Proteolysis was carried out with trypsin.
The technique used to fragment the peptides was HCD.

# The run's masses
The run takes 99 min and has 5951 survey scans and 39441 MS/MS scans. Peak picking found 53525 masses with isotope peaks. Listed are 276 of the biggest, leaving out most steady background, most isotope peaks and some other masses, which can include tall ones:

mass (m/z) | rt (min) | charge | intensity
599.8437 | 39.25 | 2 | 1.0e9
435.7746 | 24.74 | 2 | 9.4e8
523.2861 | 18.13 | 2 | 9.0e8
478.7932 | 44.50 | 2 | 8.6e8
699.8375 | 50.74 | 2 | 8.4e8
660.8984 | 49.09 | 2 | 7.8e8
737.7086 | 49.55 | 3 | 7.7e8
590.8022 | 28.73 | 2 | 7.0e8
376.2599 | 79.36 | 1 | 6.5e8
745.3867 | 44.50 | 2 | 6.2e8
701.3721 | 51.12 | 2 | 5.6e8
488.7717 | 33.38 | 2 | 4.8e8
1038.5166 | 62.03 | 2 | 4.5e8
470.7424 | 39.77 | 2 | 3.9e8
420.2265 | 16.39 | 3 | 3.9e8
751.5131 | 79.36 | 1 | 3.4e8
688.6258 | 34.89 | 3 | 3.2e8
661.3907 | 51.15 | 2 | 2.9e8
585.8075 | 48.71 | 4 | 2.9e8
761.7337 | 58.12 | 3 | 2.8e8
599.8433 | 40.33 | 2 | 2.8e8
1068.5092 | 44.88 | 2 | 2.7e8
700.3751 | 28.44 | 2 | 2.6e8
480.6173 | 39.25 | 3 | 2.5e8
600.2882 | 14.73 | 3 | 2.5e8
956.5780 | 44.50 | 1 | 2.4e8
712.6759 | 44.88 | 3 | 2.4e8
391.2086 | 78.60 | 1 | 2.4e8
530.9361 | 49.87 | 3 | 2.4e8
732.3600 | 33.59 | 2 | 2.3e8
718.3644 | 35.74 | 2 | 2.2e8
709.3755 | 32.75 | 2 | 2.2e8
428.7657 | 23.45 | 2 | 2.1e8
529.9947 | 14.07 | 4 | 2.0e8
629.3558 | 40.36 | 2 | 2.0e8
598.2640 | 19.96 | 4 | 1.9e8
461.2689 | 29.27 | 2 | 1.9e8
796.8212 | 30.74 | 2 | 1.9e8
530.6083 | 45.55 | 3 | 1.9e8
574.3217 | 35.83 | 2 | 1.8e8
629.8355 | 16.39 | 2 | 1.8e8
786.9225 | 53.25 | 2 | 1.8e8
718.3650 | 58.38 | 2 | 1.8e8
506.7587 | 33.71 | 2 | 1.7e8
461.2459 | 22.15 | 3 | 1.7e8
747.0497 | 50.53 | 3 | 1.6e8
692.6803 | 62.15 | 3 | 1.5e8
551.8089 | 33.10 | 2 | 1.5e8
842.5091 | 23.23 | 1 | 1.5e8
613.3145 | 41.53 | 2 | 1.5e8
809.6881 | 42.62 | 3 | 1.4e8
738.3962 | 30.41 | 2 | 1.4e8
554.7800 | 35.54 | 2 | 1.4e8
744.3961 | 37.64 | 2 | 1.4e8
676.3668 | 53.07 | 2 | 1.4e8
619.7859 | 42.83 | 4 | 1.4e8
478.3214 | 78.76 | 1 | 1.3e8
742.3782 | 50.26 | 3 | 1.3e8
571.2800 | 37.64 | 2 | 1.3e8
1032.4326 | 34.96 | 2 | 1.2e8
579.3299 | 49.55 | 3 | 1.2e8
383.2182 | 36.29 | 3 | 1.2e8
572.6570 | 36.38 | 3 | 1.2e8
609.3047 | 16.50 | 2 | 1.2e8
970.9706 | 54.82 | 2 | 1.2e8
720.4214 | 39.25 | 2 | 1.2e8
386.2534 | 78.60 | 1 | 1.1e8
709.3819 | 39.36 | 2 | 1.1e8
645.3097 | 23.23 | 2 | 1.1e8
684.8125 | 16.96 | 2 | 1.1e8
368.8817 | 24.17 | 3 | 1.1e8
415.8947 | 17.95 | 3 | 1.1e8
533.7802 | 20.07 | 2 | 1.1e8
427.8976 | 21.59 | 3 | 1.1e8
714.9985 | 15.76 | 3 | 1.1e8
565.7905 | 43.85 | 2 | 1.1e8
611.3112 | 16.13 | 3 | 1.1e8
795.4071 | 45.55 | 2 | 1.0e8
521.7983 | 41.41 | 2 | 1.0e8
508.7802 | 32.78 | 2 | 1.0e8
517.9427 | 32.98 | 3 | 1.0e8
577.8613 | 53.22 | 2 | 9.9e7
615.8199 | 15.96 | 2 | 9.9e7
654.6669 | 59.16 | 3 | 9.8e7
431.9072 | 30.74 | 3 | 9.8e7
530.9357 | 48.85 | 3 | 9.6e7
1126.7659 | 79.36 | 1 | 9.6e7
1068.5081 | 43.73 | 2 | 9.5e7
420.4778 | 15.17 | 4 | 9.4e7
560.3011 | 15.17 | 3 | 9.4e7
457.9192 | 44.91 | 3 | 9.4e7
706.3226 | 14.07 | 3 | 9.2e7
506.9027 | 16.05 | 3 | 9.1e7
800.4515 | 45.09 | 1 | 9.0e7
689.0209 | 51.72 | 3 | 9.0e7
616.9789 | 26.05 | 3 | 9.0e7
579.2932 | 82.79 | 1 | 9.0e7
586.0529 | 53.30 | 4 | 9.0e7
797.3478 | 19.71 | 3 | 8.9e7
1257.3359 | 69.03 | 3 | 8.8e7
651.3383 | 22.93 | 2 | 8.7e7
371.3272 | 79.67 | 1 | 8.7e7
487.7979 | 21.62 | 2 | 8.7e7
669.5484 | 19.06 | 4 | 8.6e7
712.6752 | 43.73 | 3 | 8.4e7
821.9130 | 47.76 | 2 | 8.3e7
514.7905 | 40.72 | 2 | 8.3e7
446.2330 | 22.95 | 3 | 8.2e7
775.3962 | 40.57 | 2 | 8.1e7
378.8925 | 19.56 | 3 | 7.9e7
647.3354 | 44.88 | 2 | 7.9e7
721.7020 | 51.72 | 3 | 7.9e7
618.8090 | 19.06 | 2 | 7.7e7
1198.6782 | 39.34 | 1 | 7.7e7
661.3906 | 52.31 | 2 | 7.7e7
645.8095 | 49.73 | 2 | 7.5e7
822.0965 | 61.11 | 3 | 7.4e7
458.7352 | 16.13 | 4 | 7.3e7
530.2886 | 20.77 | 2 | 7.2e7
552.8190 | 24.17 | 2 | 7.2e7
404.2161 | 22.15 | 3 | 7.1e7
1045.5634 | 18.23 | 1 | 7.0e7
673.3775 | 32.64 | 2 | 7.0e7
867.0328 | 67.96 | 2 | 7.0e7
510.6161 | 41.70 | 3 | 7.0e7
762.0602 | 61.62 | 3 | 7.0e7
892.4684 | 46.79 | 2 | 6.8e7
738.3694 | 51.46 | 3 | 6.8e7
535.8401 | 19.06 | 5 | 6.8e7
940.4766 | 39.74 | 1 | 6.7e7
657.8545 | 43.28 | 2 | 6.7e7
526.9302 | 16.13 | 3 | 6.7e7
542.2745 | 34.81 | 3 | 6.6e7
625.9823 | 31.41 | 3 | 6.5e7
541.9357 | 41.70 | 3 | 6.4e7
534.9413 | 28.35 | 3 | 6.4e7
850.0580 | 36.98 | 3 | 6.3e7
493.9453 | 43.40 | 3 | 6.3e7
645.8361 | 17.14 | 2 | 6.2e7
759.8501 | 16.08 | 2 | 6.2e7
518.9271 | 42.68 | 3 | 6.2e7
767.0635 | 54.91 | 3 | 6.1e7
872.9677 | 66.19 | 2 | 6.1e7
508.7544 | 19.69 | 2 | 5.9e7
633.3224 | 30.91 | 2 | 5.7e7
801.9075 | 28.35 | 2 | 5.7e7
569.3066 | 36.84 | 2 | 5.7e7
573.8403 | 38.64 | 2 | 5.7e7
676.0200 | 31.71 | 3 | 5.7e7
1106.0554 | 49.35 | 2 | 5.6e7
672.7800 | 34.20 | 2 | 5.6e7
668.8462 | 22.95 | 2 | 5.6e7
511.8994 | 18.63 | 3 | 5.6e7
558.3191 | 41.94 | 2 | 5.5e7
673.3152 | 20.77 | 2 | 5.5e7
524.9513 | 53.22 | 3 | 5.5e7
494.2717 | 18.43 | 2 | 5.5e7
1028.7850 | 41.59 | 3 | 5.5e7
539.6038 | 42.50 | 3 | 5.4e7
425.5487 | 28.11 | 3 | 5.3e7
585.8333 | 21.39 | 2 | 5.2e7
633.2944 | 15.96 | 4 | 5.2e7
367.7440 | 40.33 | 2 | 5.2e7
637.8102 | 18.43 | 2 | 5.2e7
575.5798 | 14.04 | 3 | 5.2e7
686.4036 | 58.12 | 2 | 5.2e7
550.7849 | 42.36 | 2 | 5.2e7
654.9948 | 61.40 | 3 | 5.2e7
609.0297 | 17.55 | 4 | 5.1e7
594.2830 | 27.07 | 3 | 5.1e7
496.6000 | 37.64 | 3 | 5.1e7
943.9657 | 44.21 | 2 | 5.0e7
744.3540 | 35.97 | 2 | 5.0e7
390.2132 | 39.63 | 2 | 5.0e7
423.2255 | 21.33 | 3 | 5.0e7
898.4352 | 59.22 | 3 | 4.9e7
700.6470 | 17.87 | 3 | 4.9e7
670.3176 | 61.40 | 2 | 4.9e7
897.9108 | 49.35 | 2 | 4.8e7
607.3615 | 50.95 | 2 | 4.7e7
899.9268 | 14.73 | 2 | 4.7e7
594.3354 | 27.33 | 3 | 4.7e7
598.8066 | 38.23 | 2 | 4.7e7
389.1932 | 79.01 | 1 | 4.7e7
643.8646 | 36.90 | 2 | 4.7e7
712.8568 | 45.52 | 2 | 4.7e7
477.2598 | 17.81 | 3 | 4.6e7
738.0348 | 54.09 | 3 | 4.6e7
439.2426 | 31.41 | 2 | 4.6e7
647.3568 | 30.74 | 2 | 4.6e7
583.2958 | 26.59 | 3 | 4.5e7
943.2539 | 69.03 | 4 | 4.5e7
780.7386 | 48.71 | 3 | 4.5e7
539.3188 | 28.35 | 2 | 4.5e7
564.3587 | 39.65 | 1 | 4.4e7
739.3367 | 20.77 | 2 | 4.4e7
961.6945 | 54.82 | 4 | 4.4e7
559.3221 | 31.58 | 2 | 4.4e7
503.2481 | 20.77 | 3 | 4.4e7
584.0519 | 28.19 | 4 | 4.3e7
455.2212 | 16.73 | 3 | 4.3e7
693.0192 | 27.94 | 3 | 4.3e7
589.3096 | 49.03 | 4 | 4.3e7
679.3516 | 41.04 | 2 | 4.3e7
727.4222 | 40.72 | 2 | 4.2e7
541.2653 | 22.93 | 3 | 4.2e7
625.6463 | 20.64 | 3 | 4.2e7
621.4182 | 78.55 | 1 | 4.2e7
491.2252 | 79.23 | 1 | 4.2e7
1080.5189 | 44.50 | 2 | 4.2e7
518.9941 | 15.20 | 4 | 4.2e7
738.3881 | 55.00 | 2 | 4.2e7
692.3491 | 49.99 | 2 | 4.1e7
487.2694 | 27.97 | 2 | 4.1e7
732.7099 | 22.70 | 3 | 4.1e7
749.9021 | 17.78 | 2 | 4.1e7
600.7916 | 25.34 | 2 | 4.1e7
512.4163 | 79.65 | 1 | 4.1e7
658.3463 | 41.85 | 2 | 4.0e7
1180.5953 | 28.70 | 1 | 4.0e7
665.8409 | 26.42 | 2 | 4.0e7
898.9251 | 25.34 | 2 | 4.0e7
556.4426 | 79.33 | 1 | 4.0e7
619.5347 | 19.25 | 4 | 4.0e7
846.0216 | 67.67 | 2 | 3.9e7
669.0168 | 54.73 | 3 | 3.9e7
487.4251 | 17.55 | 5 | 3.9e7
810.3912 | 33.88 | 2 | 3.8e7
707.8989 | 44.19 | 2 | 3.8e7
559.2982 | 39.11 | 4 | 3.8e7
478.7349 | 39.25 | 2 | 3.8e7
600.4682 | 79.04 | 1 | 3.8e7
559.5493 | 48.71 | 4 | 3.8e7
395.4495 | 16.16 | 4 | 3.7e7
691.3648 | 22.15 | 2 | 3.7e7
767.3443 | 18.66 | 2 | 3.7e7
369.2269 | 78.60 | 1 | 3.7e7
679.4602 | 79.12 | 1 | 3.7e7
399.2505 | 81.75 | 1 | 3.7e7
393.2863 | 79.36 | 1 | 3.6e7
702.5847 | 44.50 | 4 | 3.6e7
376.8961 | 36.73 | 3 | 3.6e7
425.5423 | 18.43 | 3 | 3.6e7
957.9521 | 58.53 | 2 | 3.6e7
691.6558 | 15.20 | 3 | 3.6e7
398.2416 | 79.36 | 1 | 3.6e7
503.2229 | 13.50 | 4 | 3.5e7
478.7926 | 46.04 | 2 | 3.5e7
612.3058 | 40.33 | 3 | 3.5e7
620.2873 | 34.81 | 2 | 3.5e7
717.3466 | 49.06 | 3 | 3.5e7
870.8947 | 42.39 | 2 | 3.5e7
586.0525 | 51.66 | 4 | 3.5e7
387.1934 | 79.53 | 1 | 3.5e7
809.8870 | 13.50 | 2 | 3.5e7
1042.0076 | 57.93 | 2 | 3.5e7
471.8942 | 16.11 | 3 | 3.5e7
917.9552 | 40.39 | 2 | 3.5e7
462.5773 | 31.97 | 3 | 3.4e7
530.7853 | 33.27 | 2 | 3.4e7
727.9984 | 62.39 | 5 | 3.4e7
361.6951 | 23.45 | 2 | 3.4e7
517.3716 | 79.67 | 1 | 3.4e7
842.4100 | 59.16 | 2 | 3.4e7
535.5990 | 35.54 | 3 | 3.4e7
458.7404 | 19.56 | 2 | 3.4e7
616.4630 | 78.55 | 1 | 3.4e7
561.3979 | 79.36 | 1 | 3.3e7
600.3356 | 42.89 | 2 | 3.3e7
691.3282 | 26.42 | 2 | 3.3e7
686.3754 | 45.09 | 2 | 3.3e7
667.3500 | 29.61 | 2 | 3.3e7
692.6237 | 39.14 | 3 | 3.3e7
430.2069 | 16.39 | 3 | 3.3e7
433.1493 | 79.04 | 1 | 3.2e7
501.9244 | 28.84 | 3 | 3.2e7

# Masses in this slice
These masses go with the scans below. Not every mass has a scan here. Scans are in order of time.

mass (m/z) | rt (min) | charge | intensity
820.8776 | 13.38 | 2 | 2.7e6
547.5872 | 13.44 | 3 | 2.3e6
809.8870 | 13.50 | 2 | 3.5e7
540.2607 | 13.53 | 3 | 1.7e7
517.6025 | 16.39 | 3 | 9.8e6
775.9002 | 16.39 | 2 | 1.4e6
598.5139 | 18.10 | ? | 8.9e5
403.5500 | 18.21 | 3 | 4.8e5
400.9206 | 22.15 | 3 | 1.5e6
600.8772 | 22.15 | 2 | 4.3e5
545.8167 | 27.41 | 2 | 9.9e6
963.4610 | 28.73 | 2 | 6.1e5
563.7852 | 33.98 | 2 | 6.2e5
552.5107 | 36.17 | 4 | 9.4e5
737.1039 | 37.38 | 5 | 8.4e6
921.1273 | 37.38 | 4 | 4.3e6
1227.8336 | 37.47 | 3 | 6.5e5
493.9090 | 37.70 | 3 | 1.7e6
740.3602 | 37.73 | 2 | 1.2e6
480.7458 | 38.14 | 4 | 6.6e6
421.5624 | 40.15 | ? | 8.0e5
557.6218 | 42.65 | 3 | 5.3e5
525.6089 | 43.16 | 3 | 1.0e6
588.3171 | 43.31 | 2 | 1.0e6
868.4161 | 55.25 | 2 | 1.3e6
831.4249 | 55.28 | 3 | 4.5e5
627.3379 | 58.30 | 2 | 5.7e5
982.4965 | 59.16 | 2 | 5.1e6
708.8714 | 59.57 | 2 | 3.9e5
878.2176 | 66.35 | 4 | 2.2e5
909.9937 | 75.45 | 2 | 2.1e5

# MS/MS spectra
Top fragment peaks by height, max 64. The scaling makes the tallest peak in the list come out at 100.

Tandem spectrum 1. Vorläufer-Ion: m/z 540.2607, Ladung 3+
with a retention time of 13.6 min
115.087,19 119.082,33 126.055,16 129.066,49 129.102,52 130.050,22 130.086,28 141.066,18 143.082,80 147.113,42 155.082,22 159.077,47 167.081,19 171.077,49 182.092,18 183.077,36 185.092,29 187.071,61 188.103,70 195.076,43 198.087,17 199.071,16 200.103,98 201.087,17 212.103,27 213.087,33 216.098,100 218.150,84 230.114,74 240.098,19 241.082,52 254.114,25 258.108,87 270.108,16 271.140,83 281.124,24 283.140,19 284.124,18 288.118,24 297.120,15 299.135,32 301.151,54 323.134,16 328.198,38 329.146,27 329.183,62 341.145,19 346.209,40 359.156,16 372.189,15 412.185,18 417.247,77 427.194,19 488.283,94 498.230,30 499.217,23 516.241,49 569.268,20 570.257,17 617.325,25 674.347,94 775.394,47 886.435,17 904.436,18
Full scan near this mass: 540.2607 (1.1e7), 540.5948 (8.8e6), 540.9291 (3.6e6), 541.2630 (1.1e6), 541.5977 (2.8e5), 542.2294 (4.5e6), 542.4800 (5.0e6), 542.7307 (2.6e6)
Suggested sequence: NTTQAAQETGEAAQAK
Probability: 0.99
Other possibilities: n/a
Identified fragments: 115.087 [internal-AA-CO], 129.102 [y1-H2O], 130.086 [y1-NH3], 141.066 [internal-TG-H2O], 143.082 [internal-AA], 147.113 [y1], 159.077 [internal-TG], 183.077 [internal-EA-H2O], 187.071 [internal-GE], 188.103 [a2], 198.087 [b2-H2O], 199.071 [b2-NH3], 200.103 [internal-QA], 201.087 [internal-EA], 212.103 [internal-TQ-H2O], 216.098 [b2], 218.150 [y2], 230.114 [internal-TQ], 240.098 [internal-QE-H2O], 258.108 [internal-QE], 270.108 [internal-ETG-H2O], 271.140 [internal-QAA], 283.140 [internal-TQA-H2O], 288.118 [internal-ETG], 299.135 [b3-H2O], 301.151 [internal-TQA], 328.198 [y3-H2O], 329.146 [internal-AQE], 329.183 [y3-NH3], 341.145 [internal-QET-H2O], 346.209 [y3], 359.156 [internal-QET], 372.189 [internal-TQAA], 417.247 [y4], 427.194 [b4-H2O], 488.283 [y5], 498.230 [b5-H2O], 499.217 [b5-NH3], 516.241 [b5], 569.268 [b6-H2O], 570.257 [b6-NH3], 617.325 [y6], 674.347 [y7], 775.394 [y8], 886.435 [y9-H2O], 904.436 [y9]

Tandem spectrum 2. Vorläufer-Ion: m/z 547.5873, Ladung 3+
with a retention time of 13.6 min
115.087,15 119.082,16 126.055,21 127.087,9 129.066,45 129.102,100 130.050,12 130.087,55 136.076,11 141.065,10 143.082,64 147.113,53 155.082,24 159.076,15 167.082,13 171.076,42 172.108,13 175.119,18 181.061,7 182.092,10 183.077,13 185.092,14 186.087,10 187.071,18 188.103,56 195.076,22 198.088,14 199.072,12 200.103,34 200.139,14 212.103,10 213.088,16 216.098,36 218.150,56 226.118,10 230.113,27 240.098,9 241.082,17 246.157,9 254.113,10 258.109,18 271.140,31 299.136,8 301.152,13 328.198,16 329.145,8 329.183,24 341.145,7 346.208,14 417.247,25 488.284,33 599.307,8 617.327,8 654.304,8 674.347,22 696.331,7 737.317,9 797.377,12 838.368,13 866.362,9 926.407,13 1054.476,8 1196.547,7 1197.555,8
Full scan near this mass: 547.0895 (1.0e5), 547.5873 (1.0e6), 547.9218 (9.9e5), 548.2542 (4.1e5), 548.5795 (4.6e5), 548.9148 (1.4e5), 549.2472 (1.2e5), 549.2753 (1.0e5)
Relative to scan 1, the neutral mass is about 21.98 Da heavier. Recurring here: that scan's b2, y1, y2, y3, y4, y5, y6 and y7.
Suggested sequence: NTTQAAQETGEAAQAK + a sodium ion in place of a proton (+21.982 Da) (site open)
Probability: 0.90
Other possibilities: n/a
Identified fragments: 129.102 [y1-H2O], 130.087 [y1-NH3], 147.113 [y1], 188.103 [a2], 198.088 [b2-H2O], 199.072 [b2-NH3], 200.139 [y2-H2O], 216.098 [b2], 218.150 [y2], 240.098 [internal-GEA-H2O], 258.109 [internal-GEA], 271.140 [internal-QAA], 299.136 [b3-H2O], 301.152 [internal-TQA], 328.198 [y3-H2O], 329.145 [internal-GEAA], 329.183 [y3-NH3], 346.208 [y3], 417.247 [y4], 488.284 [y5], 617.327 [y6], 674.347 [y7], 838.368 [a8], 866.362 [b8], 1054.476 [y10], 1196.547 [y12], 1197.555 [y12 13C]

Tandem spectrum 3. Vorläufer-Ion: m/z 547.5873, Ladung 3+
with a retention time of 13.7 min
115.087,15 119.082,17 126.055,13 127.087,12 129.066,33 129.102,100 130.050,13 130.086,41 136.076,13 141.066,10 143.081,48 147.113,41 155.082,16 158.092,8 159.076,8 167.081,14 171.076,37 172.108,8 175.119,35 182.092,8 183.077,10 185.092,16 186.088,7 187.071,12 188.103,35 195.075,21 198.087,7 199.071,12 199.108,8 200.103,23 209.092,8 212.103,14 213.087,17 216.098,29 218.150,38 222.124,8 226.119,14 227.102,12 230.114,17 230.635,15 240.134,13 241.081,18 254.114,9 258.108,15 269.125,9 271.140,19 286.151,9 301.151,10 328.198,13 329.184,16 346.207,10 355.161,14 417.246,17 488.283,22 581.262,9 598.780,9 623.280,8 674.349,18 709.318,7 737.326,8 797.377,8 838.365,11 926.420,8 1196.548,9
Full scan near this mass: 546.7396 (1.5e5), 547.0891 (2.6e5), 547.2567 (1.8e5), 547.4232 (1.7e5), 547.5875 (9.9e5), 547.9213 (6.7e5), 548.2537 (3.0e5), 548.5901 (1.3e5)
Same precursor as scan 2 and at about the same time. Recurring here: scan 2's b2, y1, y2, y3, y4, y5, y7 and y12.
Suggested sequence: NTTQAAQETGEAAQAK, carrying a sodium ion in place of a proton (+21.982 Da) at an undetermined site
Probability: 0.90
Other possibilities: n/a
Identified fragments: 129.102 [y1-H2O], 130.086 [y1-NH3], 147.113 [y1], 188.103 [a2], 198.087 [b2-H2O], 199.071 [b2-NH3], 216.098 [b2], 218.150 [y2], 258.108 [internal-GEA], 271.140 [internal-QAA], 301.151 [internal-TQA], 328.198 [y3-H2O], 329.184 [y3-NH3], 346.207 [y3], 417.246 [y4], 488.283 [y5], 598.780 [y12(2+)], 674.349 [y7], 926.420 [y9], 1196.548 [y12]

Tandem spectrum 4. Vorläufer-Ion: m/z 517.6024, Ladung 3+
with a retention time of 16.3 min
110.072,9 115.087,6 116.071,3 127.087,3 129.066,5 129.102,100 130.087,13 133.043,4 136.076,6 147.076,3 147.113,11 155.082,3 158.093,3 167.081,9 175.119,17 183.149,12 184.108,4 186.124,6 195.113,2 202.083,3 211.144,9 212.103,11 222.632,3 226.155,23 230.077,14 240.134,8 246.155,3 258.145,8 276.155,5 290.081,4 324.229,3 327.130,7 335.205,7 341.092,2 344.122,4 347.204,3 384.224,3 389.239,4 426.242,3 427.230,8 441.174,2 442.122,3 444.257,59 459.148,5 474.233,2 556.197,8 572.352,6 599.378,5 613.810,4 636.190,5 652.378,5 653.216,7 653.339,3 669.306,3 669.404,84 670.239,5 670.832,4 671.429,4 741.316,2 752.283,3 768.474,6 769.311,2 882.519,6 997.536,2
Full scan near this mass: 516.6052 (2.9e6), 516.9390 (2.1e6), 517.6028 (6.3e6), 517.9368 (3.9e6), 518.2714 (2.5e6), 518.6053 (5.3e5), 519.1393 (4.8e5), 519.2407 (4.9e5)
Suggested sequence: IPNDNDNVPKPTAR
Probability: 0.99
Other possibilities: n/a
Identified fragments: 158.093 [y1-NH3], 175.119 [y1], 183.149 [a2], 184.108 [internal-PN-CO], 202.083 [internal-ND-CO], 211.144 [b2], 212.103 [internal-PN], 222.632 [y4(2+)], 226.155 [internal-PK], 230.077 [internal-ND], 246.155 [y2], 327.130 [internal-PND], 335.205 [y6(2+)], 344.122 [internal-NDN], 347.204 [y3], 426.242 [y4-H2O], 427.230 [y4-NH3], 441.174 [internal-PNDN], 444.257 [y4], 459.148 [internal-NDND], 556.197 [internal-PNDND], 572.352 [y5], 613.810 [y11(2+)], 652.378 [y6-NH3], 669.404 [y6], 670.239 [internal-PNDNDN], 670.832 [y12(2+)], 768.474 [y7], 882.519 [y8], 997.536 [y9]

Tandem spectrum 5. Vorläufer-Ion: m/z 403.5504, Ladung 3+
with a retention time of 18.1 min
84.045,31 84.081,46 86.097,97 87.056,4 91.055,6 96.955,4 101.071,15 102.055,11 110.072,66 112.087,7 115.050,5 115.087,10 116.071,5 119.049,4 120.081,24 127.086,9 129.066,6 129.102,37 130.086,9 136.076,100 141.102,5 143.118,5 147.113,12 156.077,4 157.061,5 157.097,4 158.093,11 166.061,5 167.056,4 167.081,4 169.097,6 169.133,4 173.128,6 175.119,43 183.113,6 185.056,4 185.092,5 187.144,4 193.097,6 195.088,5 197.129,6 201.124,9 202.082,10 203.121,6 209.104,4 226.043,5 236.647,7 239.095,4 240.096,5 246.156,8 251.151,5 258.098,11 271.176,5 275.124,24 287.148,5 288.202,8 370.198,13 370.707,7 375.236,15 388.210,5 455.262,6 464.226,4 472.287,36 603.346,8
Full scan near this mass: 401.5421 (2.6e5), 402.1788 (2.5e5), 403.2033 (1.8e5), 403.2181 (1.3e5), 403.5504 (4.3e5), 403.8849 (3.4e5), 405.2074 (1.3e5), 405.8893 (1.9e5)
Suggested sequence: HHIQGYPSIR selected as M+1
Probability: 0.90
Other possibilities: SNVPAHVESLR (0.05)
Identified fragments under the best match: 84.045 [imm(Q-NH3)], 86.097 [imm(L/I)], 101.071 [imm(Q)], 110.072 [imm(H)], 112.087 [imm(R-NH3)], 136.076 [imm(Y)], 157.097 [internal-PS-CO], 158.093 [y1-NH3], 167.081 [internal-PS-H2O], 173.128 [internal-SI-CO], 175.119 [y1], 183.113 [internal-SI-H2O], 185.092 [internal-PS], 201.124 [internal-SI], 236.647 [y4(2+)], 251.151 [internal-HI], 271.176 [y2-NH3], 275.124 [b2], 287.148 [b5(2+)], 288.202 [y2], 370.198 [b3-H2O], 375.236 [y3], 388.210 [b3], 455.262 [y4-NH3], 472.287 [y4]

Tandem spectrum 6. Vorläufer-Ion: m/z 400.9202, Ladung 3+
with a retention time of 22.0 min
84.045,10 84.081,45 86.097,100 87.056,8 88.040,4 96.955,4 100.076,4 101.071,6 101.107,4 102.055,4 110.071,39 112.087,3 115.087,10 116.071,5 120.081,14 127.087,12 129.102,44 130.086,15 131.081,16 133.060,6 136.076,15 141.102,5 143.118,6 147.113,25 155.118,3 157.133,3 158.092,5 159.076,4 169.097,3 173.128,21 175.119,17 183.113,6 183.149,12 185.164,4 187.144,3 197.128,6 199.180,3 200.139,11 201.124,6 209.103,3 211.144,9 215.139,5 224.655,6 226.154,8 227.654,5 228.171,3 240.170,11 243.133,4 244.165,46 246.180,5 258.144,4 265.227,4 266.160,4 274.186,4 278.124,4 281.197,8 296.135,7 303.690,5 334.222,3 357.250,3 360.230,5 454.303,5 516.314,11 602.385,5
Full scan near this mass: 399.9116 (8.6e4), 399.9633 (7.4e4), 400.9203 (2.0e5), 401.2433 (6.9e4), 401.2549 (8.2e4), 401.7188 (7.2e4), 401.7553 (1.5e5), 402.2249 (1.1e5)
Suggested sequence: SAHKPLLPLPK
Probability: 0.99
Other possibilities: n/a
Identified fragments: 84.081 [imm(K-NH3)], 86.097 [imm(L/I)], 101.107 [imm(K)], 110.071 [imm(H)], 129.102 [y1-H2O], 130.086 [y1-NH3], 131.081 [a2], 147.113 [y1], 159.076 [b2], 226.154 [y2-H2O], 227.654 [y4(2+)], 244.165 [y2], 278.124 [b3-H2O], 296.135 [b3], 357.250 [y3], 454.303 [y4]

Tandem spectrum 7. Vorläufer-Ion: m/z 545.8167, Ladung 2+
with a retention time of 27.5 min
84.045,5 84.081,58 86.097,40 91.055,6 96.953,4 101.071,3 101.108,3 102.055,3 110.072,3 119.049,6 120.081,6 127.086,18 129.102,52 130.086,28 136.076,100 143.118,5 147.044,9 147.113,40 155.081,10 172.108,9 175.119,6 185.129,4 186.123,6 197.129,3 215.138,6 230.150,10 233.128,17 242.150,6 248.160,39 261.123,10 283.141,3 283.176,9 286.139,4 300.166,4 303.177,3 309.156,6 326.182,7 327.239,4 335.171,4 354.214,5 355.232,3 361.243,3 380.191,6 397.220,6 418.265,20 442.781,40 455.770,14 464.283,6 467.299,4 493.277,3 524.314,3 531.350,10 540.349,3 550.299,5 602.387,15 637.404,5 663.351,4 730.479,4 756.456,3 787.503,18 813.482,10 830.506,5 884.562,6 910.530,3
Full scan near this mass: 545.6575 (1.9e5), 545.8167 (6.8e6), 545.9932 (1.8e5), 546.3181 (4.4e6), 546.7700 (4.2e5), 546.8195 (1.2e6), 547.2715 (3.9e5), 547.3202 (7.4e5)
Suggested sequence: (carb)-YPGKAIGITK
Probability: 0.80
Other possibilities: YPGK(carb)AIGITK (0.05)
Identified fragments under the best match: 84.081 [imm(K-NH3)], 86.097 [imm(L/I)], 101.108 [imm(K)], 127.086 [internal-PG-CO], 129.102 [y1-H2O], 130.086 [y1-NH3], 136.076 [imm(Y)], 147.113 [y1], 155.081 [internal-PG], 185.129 [internal-AI], 186.123 [internal-GK], 197.129 [internal-IT-H2O], 215.138 [internal-IT], 230.150 [y2-H2O], 242.150 [internal-AIG], 248.160 [y2], 283.176 [internal-PGK], 354.214 [internal-PGKA], 355.232 [internal-AIGI], 361.243 [y3], 418.265 [y4], 442.781 [y9(2+)], 467.299 [internal-PGKAI], 531.350 [y5], 602.387 [y6], 730.479 [y7], 787.503 [y8], 884.562 [y9]

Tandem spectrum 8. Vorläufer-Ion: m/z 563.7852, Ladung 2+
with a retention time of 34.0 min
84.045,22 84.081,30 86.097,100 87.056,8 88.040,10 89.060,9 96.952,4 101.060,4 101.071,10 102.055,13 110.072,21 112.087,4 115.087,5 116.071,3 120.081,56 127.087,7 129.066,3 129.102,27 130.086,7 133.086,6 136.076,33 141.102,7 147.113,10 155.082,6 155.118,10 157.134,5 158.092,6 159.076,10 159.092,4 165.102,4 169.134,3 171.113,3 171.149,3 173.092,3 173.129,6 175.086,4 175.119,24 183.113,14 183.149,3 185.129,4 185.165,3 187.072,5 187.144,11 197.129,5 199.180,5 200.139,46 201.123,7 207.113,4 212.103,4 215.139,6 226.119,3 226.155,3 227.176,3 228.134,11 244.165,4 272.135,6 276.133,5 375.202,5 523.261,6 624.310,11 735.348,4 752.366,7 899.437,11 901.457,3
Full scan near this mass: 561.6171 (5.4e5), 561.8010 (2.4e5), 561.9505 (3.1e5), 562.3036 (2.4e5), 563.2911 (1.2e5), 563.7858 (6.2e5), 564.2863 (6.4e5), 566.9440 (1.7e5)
Suggested sequence: NLFQTAYNR
Probability: 0.99
Other possibilities: n/a
Identified fragments: 84.045 [imm(Q-NH3)], 86.097 [imm(L/I)], 87.056 [a1], 101.071 [imm(Q)], 112.087 [imm(R-NH3)], 120.081 [imm(F)], 136.076 [imm(Y)], 155.082 [internal-TA-H2O], 158.092 [y1-NH3], 173.092 [internal-TA], 175.119 [y1], 200.139 [a2], 228.134 [b2], 272.135 [y2-NH3], 276.133 [internal-FQ], 375.202 [b3], 523.261 [y4], 624.310 [y5], 735.348 [y6-NH3], 752.366 [y6], 899.437 [y7]

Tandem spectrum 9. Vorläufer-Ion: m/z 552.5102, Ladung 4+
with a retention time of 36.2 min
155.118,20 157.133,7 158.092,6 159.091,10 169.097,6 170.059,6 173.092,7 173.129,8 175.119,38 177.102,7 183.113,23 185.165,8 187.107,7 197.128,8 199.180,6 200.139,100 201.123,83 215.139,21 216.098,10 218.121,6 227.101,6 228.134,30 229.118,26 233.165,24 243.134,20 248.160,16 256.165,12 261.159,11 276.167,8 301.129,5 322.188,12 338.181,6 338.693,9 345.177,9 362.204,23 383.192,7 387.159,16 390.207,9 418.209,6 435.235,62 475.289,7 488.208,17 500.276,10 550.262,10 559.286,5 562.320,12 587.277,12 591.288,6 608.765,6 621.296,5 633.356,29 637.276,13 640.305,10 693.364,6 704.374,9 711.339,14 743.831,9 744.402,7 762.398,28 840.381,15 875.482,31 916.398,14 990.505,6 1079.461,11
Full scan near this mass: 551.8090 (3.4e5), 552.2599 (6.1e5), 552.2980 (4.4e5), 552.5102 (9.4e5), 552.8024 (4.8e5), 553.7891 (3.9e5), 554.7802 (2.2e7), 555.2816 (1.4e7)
Suggested sequence: RDDTVVDDYHGVNVADPYR selected as M+1
Probability: 0.99
Other possibilities: n/a
Identified fragments: 158.092 [y1-NH3], 175.119 [y1], 218.121 [y3(2+)], 338.181 [y2], 383.192 [internal-VADP], 387.159 [b3], 418.209 [y3-NH3], 435.235 [y3], 488.208 [b4], 550.262 [y4], 559.286 [a5], 587.277 [b5], 608.765 [b10(2+)], 621.296 [y5], 637.276 [b11(2+)], 743.831 [b13(2+)], 916.398 [b8], 990.505 [y9], 1079.461 [b9]

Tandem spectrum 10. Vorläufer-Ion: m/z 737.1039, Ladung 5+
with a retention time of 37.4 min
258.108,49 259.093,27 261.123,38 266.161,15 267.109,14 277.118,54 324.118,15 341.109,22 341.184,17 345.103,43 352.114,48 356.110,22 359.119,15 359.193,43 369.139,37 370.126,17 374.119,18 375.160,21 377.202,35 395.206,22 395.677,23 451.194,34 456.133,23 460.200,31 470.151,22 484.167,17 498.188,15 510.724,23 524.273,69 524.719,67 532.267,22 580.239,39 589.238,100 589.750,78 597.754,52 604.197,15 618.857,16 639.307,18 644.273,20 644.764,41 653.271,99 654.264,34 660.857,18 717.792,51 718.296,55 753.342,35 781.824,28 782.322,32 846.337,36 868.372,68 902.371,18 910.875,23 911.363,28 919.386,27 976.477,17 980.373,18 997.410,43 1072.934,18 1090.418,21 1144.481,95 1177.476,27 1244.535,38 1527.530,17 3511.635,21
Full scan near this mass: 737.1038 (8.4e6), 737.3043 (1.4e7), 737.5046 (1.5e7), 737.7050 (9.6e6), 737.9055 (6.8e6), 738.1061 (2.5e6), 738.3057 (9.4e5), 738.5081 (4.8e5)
Suggested sequence: HKEHEEEEEQEQEEDENPYVFEDNDFETK
Probability: 0.99
Other possibilities: n/a
Identified fragments: 258.108 [internal-EQ], 259.093 [internal-EE], 261.123 [internal-PY], 266.161 [b2], 267.109 [internal-EH], 277.118 [internal-FE], 341.109 [internal-DEN-H2O], 345.103 [internal-DND], 356.110 [internal-EED-H2O], 359.119 [internal-DEN], 359.193 [y3-H2O], 374.119 [internal-EED], 377.202 [y3], 395.206 [b3], 395.677 [b6(2+)], 451.194 [b7-H2O(2+)], 460.200 [b7(2+)], 524.273 [y4], 524.719 [b8(2+)], 532.267 [b4], 580.239 [b9-H2O(2+)], 589.238 [b9(2+)], 639.307 [y5], 644.273 [b5-NH3], 644.764 [b10-NH3(2+)], 653.271 [b10(2+)], 717.792 [b11(2+)], 718.296 [b11(2+) 13C], 753.342 [y6], 781.824 [b12(2+)], 782.322 [b12(2+) 13C], 846.337 [b13(2+)], 868.372 [y7], 902.371 [b7-NH3], 910.875 [b14(2+)], 919.386 [b7], 980.373 [y8-NH3], 997.410 [y8], 1144.481 [y9], 1177.476 [b9]

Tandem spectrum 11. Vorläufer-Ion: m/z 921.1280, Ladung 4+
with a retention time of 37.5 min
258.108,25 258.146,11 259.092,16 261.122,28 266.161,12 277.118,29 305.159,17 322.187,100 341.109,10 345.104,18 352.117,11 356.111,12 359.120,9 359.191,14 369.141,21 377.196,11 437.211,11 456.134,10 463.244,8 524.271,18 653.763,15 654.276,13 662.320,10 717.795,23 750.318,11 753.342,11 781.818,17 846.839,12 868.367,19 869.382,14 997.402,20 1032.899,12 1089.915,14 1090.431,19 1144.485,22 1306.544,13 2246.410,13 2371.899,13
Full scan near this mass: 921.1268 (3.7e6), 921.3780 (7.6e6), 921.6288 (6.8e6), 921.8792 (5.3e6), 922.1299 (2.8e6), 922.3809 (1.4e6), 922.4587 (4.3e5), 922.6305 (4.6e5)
The same neutral mass as scan 10, in a different charge state and at about the same time. Recurring here: scan 10's b11(2+), b12(2+), y3, y4, y6, y7, y8 and y9.
Suggested sequence: HKEHEEEEEQEQEEDENPYVFEDNDFETK
Probability: 0.90
Other possibilities: n/a
Identified fragments: 266.161 [b2], 341.109 [internal-DEN-H2O], 345.104 [internal-DND], 359.120 [internal-DEN], 359.191 [y3-H2O], 377.196 [y3], 524.271 [y4], 717.795 [b11(2+)], 753.342 [y6], 781.818 [b12(2+)], 868.367 [y7], 997.402 [y8], 1032.899 [b16(2+)], 1089.915 [b17(2+)], 1144.485 [y9]

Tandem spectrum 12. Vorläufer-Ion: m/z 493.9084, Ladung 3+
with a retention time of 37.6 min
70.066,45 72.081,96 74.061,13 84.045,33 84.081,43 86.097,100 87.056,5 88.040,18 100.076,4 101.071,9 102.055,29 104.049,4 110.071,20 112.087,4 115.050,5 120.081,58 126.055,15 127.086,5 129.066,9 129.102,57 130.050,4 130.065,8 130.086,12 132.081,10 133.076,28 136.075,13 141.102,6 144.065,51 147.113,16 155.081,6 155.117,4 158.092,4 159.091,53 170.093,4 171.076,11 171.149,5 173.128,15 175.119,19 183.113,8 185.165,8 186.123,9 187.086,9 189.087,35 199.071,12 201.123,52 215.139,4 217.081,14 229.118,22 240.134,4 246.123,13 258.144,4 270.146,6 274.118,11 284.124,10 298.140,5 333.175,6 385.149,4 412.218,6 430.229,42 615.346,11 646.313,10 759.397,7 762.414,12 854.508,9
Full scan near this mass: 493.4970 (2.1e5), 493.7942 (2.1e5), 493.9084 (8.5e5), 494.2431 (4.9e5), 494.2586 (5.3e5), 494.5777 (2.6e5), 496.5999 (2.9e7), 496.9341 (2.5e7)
Suggested sequence: DTVESWFGKPGEK
Probability: 0.99
Other possibilities: n/a
Identified fragments: 70.066 [imm(P)], 72.081 [imm(V)], 74.061 [y1(2+)], 84.045 [imm(E-H2O)], 84.081 [imm(K-NH3)], 88.040 [a1], 102.055 [imm(E)], 120.081 [imm(F)], 129.102 [y1-H2O], 130.086 [y1-NH3], 147.113 [y1], 159.091 [imm(W)], 189.087 [a2], 199.071 [b2-H2O], 217.081 [b2], 258.144 [y2-H2O], 284.124 [internal-PGE], 298.140 [b3-H2O], 333.175 [y3], 412.218 [y4-H2O], 430.229 [y4], 615.346 [y6], 762.414 [y7]

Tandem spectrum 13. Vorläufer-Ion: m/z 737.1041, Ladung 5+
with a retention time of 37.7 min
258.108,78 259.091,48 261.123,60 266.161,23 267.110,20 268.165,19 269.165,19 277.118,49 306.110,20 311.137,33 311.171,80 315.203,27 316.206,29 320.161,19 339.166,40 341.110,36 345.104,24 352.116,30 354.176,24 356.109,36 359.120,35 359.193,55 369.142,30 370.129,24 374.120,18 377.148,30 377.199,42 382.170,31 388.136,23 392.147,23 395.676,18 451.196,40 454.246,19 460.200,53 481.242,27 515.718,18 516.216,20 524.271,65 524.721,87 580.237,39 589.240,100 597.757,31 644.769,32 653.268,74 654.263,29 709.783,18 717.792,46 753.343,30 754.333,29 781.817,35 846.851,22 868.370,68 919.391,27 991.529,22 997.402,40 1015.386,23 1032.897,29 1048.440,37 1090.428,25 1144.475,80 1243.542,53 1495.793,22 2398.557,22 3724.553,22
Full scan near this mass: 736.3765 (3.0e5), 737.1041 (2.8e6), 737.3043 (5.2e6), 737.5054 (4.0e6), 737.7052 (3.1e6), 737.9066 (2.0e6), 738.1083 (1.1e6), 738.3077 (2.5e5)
The same precursor as scan 10 and at about the same time. The peaks in common include that scan's b11(2+), b12(2+), y3, y4, y6, y7, y8 and y9.
Suggested sequence: HKEHEEEEEQEQEEDENPYVFEDNDFETK
Probability: 0.99
Other possibilities: n/a
Identified fragments: 258.108 [internal-EQ], 259.091 [internal-EE], 261.123 [internal-PY], 266.161 [b2], 267.110 [internal-EH], 277.118 [internal-FE], 341.110 [internal-DEN-H2O], 345.104 [internal-DND], 356.109 [internal-EED-H2O], 359.120 [internal-DEN], 359.193 [y3-H2O], 374.120 [internal-EED], 377.148 [internal-NDF], 377.199 [y3], 388.136 [internal-EEE], 392.147 [internal-FED], 395.676 [b6(2+)], 451.196 [b7-H2O(2+)], 460.200 [b7(2+)], 515.718 [b8-H2O(2+)], 516.216 [b8-NH3(2+)], 524.271 [y4], 524.721 [b8(2+)], 580.237 [b9-H2O(2+)], 589.240 [b9(2+)], 653.268 [b10(2+)], 717.792 [b11(2+)], 753.343 [y6], 781.817 [b12(2+)], 868.370 [y7], 919.391 [b7], 997.402 [y8], 1032.897 [b16(2+)], 1048.440 [b8], 1144.475 [y9], 1243.542 [y10]

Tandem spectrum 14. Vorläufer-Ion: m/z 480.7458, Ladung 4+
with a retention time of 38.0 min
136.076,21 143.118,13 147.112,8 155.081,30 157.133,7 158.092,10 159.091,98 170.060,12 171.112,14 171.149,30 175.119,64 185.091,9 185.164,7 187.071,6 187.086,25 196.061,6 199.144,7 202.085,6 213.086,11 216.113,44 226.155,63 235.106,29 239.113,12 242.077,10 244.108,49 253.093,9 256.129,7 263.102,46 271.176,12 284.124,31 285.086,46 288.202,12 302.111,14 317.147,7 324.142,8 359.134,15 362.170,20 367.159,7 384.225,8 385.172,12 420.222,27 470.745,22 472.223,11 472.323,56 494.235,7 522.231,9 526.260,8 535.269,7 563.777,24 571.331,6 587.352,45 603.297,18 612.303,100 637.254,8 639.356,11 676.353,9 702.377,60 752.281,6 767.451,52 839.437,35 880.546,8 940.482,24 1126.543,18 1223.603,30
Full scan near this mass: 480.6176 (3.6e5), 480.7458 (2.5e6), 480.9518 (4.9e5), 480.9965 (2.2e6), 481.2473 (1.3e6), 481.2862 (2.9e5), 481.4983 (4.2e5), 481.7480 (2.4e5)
Suggested sequence: LGWDPKPGETHDDALLR
Probability: 0.50
Other possibilities: IGWDPKPGETHDDALLR (0.50)
Identified fragments under the best match: 143.118 [a2], 155.081 [internal-PG], 158.092 [y1-NH3], 159.091 [imm(W)], 171.112 [b2], 175.119 [y1], 185.091 [internal-DP-CO], 187.071 [internal-GE], 213.086 [internal-DP], 216.113 [internal-GW-CO], 226.155 [internal-PK], 239.113 [internal-TH], 244.108 [internal-GW], 253.093 [internal-HD], 271.176 [y2-NH3], 284.124 [internal-PGE], 288.202 [y2], 302.111 [internal-WD], 359.134 [internal-GWD], 385.172 [internal-PGET], 420.222 [y7(2+)], 470.745 [y8(2+)], 472.223 [b4], 472.323 [y4], 522.231 [internal-PGETH], 526.260 [y9-H2O(2+)], 535.269 [y9(2+)], 563.777 [y10(2+)], 587.352 [y5], 603.297 [y11-H2O(2+)], 612.303 [y11(2+)], 637.254 [internal-PGETHD], 676.353 [y12(2+)], 702.377 [y6], 839.437 [y7], 940.482 [y8], 1126.543 [y10], 1223.603 [y11]

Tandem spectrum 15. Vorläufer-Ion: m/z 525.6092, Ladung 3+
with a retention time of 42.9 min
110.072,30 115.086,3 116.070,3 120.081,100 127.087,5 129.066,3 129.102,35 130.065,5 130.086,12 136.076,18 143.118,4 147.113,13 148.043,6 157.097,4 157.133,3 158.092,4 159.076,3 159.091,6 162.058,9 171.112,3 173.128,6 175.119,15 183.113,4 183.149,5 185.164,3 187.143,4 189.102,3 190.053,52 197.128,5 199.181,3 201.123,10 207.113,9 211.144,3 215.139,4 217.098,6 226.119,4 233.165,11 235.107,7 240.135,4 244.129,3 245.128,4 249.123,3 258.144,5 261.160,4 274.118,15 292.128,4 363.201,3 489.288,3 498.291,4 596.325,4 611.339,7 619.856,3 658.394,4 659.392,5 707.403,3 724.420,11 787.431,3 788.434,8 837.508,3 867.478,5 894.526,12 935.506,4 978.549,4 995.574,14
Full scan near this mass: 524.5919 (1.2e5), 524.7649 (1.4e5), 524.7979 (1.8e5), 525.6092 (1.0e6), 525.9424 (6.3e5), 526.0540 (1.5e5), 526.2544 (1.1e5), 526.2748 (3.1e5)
Suggested sequence: (ac)-M(ox)FSGVTGILNRGHK
Probability: 0.90
Other possibilities: (ac)-M(ox)FSGVTGLINRGHK (0.05)
Identified fragments under the best match: 110.072 [imm(H)], 120.081 [imm(F)], 129.102 [y1-H2O], 130.086 [y1-NH3], 143.118 [internal-GI-CO], 147.113 [y1], 157.097 [internal-GV], 159.076 [internal-TG], 162.058 [a1], 171.112 [internal-GI], 173.128 [internal-VT-CO], 183.113 [internal-VT-H2O], 190.053 [b1], 201.123 [internal-VT], 207.113 [internal-FS-CO], 217.098 [internal-FS-H2O], 226.119 [internal-SGV-H2O], 235.107 [internal-FS], 240.135 [internal-GVT-H2O], 244.129 [internal-SGV], 258.144 [internal-GVT], 274.118 [internal-FSG-H2O], 292.128 [internal-FSG], 489.288 [y9-H2O(2+)], 498.291 [y9(2+)], 611.339 [y5], 619.856 [y12(2+)], 724.420 [y6], 837.508 [y7], 894.526 [y8], 978.549 [y9-NH3], 995.574 [y9]

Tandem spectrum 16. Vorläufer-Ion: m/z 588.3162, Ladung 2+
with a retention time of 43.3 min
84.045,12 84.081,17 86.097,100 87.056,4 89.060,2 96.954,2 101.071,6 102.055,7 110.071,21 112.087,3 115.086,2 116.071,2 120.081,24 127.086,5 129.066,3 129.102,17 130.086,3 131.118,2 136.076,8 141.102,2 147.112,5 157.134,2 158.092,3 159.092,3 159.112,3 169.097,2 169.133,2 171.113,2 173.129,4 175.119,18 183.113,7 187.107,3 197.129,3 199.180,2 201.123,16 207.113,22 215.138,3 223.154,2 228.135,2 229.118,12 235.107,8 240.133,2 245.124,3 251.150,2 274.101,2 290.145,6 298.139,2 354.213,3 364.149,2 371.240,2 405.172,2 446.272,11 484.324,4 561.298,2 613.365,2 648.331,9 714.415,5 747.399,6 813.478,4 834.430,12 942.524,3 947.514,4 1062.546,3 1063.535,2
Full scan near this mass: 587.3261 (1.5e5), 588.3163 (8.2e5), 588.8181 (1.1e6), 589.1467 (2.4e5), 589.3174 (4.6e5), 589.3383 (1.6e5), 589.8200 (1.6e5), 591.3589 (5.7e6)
Suggested sequence: IDISVSDALSR
Probability: 0.99
Other possibilities: n/a
Identified fragments: 86.097 [imm(L/I)], 112.087 [imm(R-NH3)], 158.092 [y1-NH3], 159.112 [internal-SV-CO], 169.097 [internal-SV-H2O], 175.119 [y1], 187.107 [internal-SV], 201.123 [a2], 229.118 [b2], 245.124 [y2-NH3], 274.101 [internal-SDA], 446.272 [y4], 561.298 [y5], 648.331 [y6], 747.399 [y7], 834.430 [y8], 947.514 [y9], 1062.546 [y10]
Probable second peptide in the scan: SFEVTELPVR [z=2] - 235.107 [b2], 364.149 [b3], 371.240 [y3], 484.324 [y4], 613.365 [y5], 714.415 [y6], 813.478 [y7], 942.524 [y8]

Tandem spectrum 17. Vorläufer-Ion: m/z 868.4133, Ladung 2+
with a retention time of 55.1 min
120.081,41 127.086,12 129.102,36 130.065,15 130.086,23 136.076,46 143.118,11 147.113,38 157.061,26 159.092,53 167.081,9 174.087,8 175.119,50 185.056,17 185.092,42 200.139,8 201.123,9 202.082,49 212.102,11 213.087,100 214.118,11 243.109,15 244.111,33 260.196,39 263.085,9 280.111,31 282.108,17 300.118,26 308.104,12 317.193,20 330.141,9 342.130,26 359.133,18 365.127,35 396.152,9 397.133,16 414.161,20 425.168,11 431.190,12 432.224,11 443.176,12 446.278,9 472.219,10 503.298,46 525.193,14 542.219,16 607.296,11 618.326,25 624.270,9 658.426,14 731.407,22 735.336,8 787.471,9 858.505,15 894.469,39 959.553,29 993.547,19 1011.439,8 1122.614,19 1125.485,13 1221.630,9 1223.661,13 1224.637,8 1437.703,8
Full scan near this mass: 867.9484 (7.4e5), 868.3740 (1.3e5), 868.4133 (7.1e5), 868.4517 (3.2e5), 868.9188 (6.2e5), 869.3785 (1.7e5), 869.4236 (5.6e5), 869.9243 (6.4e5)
Suggested sequence: SNPDSNQVYLDGWLK
Probability: 0.90
Other possibilities: n/a
Identified fragments: 129.102 [y1-H2O], 130.086 [y1-NH3], 136.076 [imm(Y)], 147.113 [y1], 159.092 [imm(W)], 174.087 [a2], 185.056 [b2-NH3], 202.082 [b2], 260.196 [y2], 282.108 [b3-NH3], 300.118 [internal-PDS], 330.141 [internal-SNQ], 359.133 [internal-DGW], 396.152 [b4-H2O], 397.133 [b4-NH3], 414.161 [b4], 446.278 [y3], 472.219 [internal-LDGW], 503.298 [y4], 542.219 [internal-PDSNQ], 618.326 [y5], 731.407 [y6], 894.469 [y7], 993.547 [y8], 1437.703 [y12]
Probable second peptide in the scan: GLPDETYTAESIALVR [z=2] - 175.119 [y1], 658.426 [y6], 787.471 [y7], 858.505 [y8], 959.553 [y9], 1122.614 [y10], 1223.661 [y11]

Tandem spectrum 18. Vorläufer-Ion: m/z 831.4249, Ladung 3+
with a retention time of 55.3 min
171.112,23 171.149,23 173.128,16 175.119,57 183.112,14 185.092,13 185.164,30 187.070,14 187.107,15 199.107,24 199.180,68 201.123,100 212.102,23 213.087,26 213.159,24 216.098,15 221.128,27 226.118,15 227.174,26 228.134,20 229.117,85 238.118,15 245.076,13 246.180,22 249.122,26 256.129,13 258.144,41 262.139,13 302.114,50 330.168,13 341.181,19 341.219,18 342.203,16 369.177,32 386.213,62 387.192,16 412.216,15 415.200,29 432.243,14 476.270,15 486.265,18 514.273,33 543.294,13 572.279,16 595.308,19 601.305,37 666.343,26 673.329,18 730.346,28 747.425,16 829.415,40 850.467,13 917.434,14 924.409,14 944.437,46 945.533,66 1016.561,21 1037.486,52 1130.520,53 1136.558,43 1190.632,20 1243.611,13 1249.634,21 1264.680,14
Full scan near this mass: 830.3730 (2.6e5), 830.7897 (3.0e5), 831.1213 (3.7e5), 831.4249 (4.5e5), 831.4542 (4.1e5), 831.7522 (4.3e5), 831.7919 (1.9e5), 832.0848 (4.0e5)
Suggested sequence: IVATHTDSPDVLIWDVESQPNR
Probability: 0.90
Other possibilities: n/a
Identified fragments: 175.119 [y1], 185.164 [a2], 213.159 [b2], 386.213 [y3], 415.200 [internal-IWD], 514.273 [y4], 601.305 [y5], 730.346 [y6], 829.415 [y7], 944.437 [y8], 1037.486 [b10], 1130.520 [y9], 1136.558 [b11], 1243.611 [y10], 1249.634 [b12]

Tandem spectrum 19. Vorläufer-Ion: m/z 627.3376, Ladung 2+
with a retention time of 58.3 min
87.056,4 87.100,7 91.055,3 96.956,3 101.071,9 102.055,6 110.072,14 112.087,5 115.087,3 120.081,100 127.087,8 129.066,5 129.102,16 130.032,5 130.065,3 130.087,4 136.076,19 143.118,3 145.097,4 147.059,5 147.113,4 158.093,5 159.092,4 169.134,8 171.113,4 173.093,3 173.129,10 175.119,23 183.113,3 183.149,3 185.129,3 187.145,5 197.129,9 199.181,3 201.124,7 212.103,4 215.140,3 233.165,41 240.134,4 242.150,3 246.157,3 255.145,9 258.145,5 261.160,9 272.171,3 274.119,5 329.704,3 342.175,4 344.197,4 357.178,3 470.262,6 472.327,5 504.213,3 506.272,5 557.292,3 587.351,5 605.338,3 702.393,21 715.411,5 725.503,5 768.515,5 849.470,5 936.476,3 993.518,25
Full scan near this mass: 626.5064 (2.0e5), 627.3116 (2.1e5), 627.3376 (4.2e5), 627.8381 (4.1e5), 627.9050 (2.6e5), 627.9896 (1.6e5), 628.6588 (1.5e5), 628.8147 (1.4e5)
Suggested sequence: FIGSFPVFSPR
Probability: 0.99
Other possibilities: n/a
Identified fragments: 112.087 [imm(R-NH3)], 120.081 [imm(F)], 143.118 [internal-IG-CO], 158.093 [y1-NH3], 169.134 [internal-PV-CO], 171.113 [internal-IG], 175.119 [y1], 197.129 [internal-PV], 233.165 [a2], 240.134 [internal-IGS-H2O], 255.145 [y2-NH3], 258.145 [internal-IGS], 261.160 [b2], 272.171 [y2], 342.175 [y3-NH3], 344.197 [internal-FPV], 506.272 [y4], 605.338 [y5], 702.393 [y6], 849.470 [y7], 993.518 [y9]

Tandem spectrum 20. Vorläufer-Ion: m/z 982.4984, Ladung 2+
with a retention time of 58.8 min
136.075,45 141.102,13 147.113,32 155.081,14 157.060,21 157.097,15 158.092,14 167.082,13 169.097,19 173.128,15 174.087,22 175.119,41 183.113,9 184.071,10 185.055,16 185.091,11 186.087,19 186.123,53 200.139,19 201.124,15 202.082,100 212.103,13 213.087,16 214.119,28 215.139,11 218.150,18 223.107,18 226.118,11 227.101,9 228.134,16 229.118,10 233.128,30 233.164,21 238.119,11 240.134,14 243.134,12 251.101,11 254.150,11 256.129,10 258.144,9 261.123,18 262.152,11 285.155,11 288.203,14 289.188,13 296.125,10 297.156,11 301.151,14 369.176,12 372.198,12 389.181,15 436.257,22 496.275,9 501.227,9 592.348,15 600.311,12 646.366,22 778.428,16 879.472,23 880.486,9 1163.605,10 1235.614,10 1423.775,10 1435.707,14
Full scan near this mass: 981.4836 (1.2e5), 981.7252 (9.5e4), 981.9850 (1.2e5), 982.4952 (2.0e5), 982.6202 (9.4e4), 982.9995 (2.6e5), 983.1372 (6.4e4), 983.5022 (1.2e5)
Suggested sequence: SNVGQTDVNAVTWGVFAAK
Probability: 0.99
Other possibilities: n/a
Identified fragments: 147.113 [y1], 174.087 [a2], 184.071 [b2-H2O], 185.055 [b2-NH3], 200.139 [y2-H2O], 201.124 [y2-NH3], 202.082 [b2], 218.150 [y2], 285.155 [internal-VGQ], 289.188 [y3], 301.151 [b3], 436.257 [y4], 592.348 [y6], 778.428 [y7], 879.472 [y8]

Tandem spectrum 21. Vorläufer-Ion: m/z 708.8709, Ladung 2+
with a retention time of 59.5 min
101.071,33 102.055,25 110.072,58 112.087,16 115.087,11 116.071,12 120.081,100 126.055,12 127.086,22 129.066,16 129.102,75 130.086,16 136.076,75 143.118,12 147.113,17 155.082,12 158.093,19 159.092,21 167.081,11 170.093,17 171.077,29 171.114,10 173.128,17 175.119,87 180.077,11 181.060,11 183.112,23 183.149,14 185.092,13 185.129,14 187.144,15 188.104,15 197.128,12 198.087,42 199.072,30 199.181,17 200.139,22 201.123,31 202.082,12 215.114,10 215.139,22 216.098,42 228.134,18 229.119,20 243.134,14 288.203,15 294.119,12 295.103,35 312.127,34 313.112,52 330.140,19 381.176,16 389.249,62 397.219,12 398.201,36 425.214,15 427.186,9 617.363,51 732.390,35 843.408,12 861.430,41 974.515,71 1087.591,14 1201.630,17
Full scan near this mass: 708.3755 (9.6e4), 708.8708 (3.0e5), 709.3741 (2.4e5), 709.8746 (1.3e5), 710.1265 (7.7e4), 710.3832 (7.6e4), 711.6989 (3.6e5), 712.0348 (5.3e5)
Suggested sequence: QSNILEDLDTLR
Probability: 0.99
Other possibilities: n/a
Identified fragments: 101.071 [a1], 102.055 [imm(E)], 112.087 [imm(R-NH3)], 158.093 [y1-NH3], 175.119 [y1], 187.144 [internal-TL-CO], 188.104 [a2], 197.128 [internal-TL-H2O], 198.087 [b2-H2O], 199.072 [b2-NH3], 200.139 [internal-NI-CO], 201.123 [internal-DL-CO], 202.082 [internal-SN], 215.139 [internal-TL], 216.098 [b2], 228.134 [internal-NI], 229.119 [internal-DL], 243.134 [internal-LE], 288.203 [y2], 312.127 [b3-H2O], 313.112 [b3-NH3], 330.140 [b3], 389.249 [y3], 425.214 [b4-H2O], 617.363 [y5], 732.390 [y6], 843.408 [y7-H2O], 861.430 [y7], 974.515 [y8], 1087.591 [y9], 1201.630 [y10]

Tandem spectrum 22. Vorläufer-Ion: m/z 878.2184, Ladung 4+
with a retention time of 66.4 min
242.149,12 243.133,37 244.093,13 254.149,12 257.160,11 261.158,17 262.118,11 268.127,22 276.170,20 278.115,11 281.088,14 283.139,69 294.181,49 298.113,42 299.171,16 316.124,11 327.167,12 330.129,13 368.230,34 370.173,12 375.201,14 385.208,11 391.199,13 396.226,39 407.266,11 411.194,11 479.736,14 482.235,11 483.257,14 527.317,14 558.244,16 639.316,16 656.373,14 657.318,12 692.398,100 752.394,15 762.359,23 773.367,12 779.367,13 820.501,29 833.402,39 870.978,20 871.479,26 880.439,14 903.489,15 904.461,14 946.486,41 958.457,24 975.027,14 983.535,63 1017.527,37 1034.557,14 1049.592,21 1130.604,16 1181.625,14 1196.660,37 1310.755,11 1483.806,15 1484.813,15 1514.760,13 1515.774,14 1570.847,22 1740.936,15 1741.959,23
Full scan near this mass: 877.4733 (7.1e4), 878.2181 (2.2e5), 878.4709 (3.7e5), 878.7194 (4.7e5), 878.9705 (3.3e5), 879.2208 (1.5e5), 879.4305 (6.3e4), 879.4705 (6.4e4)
Suggested sequence: FKDLEEAIALNNSVPQGLSSSIFTQKPSTIFK
Probability: 0.99
Other possibilities: n/a
Identified fragments: 243.133 [internal-LE], 257.160 [internal-QK], 261.158 [internal-IF], 276.170 [b2], 283.139 [internal-PQG], 294.181 [y2], 298.113 [internal-NNS-H2O], 299.171 [internal-ALN], 316.124 [internal-NNS], 330.129 [internal-EEA], 385.208 [internal-EAIA], 391.199 [b3], 396.226 [internal-PQGL], 407.266 [y3], 483.257 [internal-PQGLS], 692.398 [y6], 762.359 [b6], 820.501 [y7], 833.402 [b7], 870.978 [y16(2+)], 871.479 [y16(2+) 13C], 946.486 [b8], 975.027 [y18-NH3(2+)], 983.535 [y18(2+)], 1017.527 [b9], 1049.592 [y9], 1130.604 [b10], 1181.625 [y22-H2O(2+)], 1196.660 [y10], 1483.806 [y13], 1484.813 [y13 13C], 1570.847 [y14], 1740.936 [y16]

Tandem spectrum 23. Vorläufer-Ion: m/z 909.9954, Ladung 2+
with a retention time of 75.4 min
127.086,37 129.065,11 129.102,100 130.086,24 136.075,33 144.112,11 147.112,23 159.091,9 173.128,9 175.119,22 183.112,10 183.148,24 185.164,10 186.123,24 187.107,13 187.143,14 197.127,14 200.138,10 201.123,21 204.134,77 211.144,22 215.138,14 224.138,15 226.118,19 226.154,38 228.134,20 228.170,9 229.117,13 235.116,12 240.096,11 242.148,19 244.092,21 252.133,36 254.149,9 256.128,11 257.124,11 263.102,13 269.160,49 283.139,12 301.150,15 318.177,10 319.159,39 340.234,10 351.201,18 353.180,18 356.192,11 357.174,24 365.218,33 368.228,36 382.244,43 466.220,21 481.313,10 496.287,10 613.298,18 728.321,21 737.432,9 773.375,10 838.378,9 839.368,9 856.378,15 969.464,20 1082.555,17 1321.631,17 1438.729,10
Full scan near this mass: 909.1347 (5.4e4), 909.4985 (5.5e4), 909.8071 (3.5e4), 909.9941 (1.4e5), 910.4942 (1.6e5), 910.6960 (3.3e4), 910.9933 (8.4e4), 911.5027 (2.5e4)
Suggested sequence: IPK(carb)VQELLQDFFNGK
Probability: 0.20
Other possibilities: (carb)-IPKVQELLQDFFNGK (0.15); other (0.65)
Identified fragments under the best match: 129.102 [y1-H2O], 130.086 [y1-NH3], 147.112 [y1], 183.148 [a2], 186.123 [y2-H2O], 187.107 [y2-NH3], 204.134 [y2], 211.144 [b2], 301.150 [y3-NH3], 318.177 [y3], 357.174 [internal-VQE], 365.218 [b3-NH3], 368.228 [internal-PK(carb)V], 382.244 [b3], 481.313 [b4], 496.287 [internal-PK(carb)VQ], 838.378 [y7-NH3], 1321.631 [y11-NH3]

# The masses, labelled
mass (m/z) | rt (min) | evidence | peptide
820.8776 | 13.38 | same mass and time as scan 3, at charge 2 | NTTQAAQETGEAAQAK with a sodium ion in place of a proton (+21.982 Da); the site is not settled
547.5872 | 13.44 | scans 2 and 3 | NTTQAAQETGEAAQAK + a sodium ion in place of a proton (+21.982 Da) (site open)
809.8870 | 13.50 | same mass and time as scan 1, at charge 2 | NTTQAAQETGEAAQAK
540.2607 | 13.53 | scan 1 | NTTQAAQETGEAAQAK
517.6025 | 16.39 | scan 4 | IPNDNDNVPKPTAR
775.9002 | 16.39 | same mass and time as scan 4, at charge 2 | IPNDNDNVPKPTAR
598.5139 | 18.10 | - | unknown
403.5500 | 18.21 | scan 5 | HHIQGYPSIR selected as M+1
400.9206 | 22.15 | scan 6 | SAHKPLLPLPK
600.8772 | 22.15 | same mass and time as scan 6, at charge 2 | SAHKPLLPLPK
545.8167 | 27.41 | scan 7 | (carb)-YPGKAIGITK (site uncertain)
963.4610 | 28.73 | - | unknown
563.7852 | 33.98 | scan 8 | NLFQTAYNR
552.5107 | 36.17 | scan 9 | RDDTVVDDYHGVNVADPYR selected as M+1
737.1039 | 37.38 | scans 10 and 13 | HKEHEEEEEQEQEEDENPYVFEDNDFETK
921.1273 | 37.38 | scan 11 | HKEHEEEEEQEQEEDENPYVFEDNDFETK
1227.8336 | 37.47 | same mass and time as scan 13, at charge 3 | HKEHEEEEEQEQEEDENPYVFEDNDFETK
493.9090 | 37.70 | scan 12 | DTVESWFGKPGEK
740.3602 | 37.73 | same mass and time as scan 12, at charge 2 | DTVESWFGKPGEK
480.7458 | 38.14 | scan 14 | LGWDPKPGETHDDALLR (I or L uncertain)
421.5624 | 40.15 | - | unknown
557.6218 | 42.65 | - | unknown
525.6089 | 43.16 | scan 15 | (ac)-M(ox)FSGVTGILNRGHK
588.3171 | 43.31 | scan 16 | IDISVSDALSR
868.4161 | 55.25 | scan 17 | SNPDSNQVYLDGWLK
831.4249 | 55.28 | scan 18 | IVATHTDSPDVLIWDVESQPNR
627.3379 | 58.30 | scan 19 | FIGSFPVFSPR
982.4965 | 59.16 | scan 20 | SNVGQTDVNAVTWGVFAAK
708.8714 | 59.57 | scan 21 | QSNILEDLDTLR
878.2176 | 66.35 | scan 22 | FKDLEEAIALNNSVPQGLSSSIFTQKPSTIFK
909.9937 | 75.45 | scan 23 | IPK(carb)VQELLQDFFNGK (only a guess)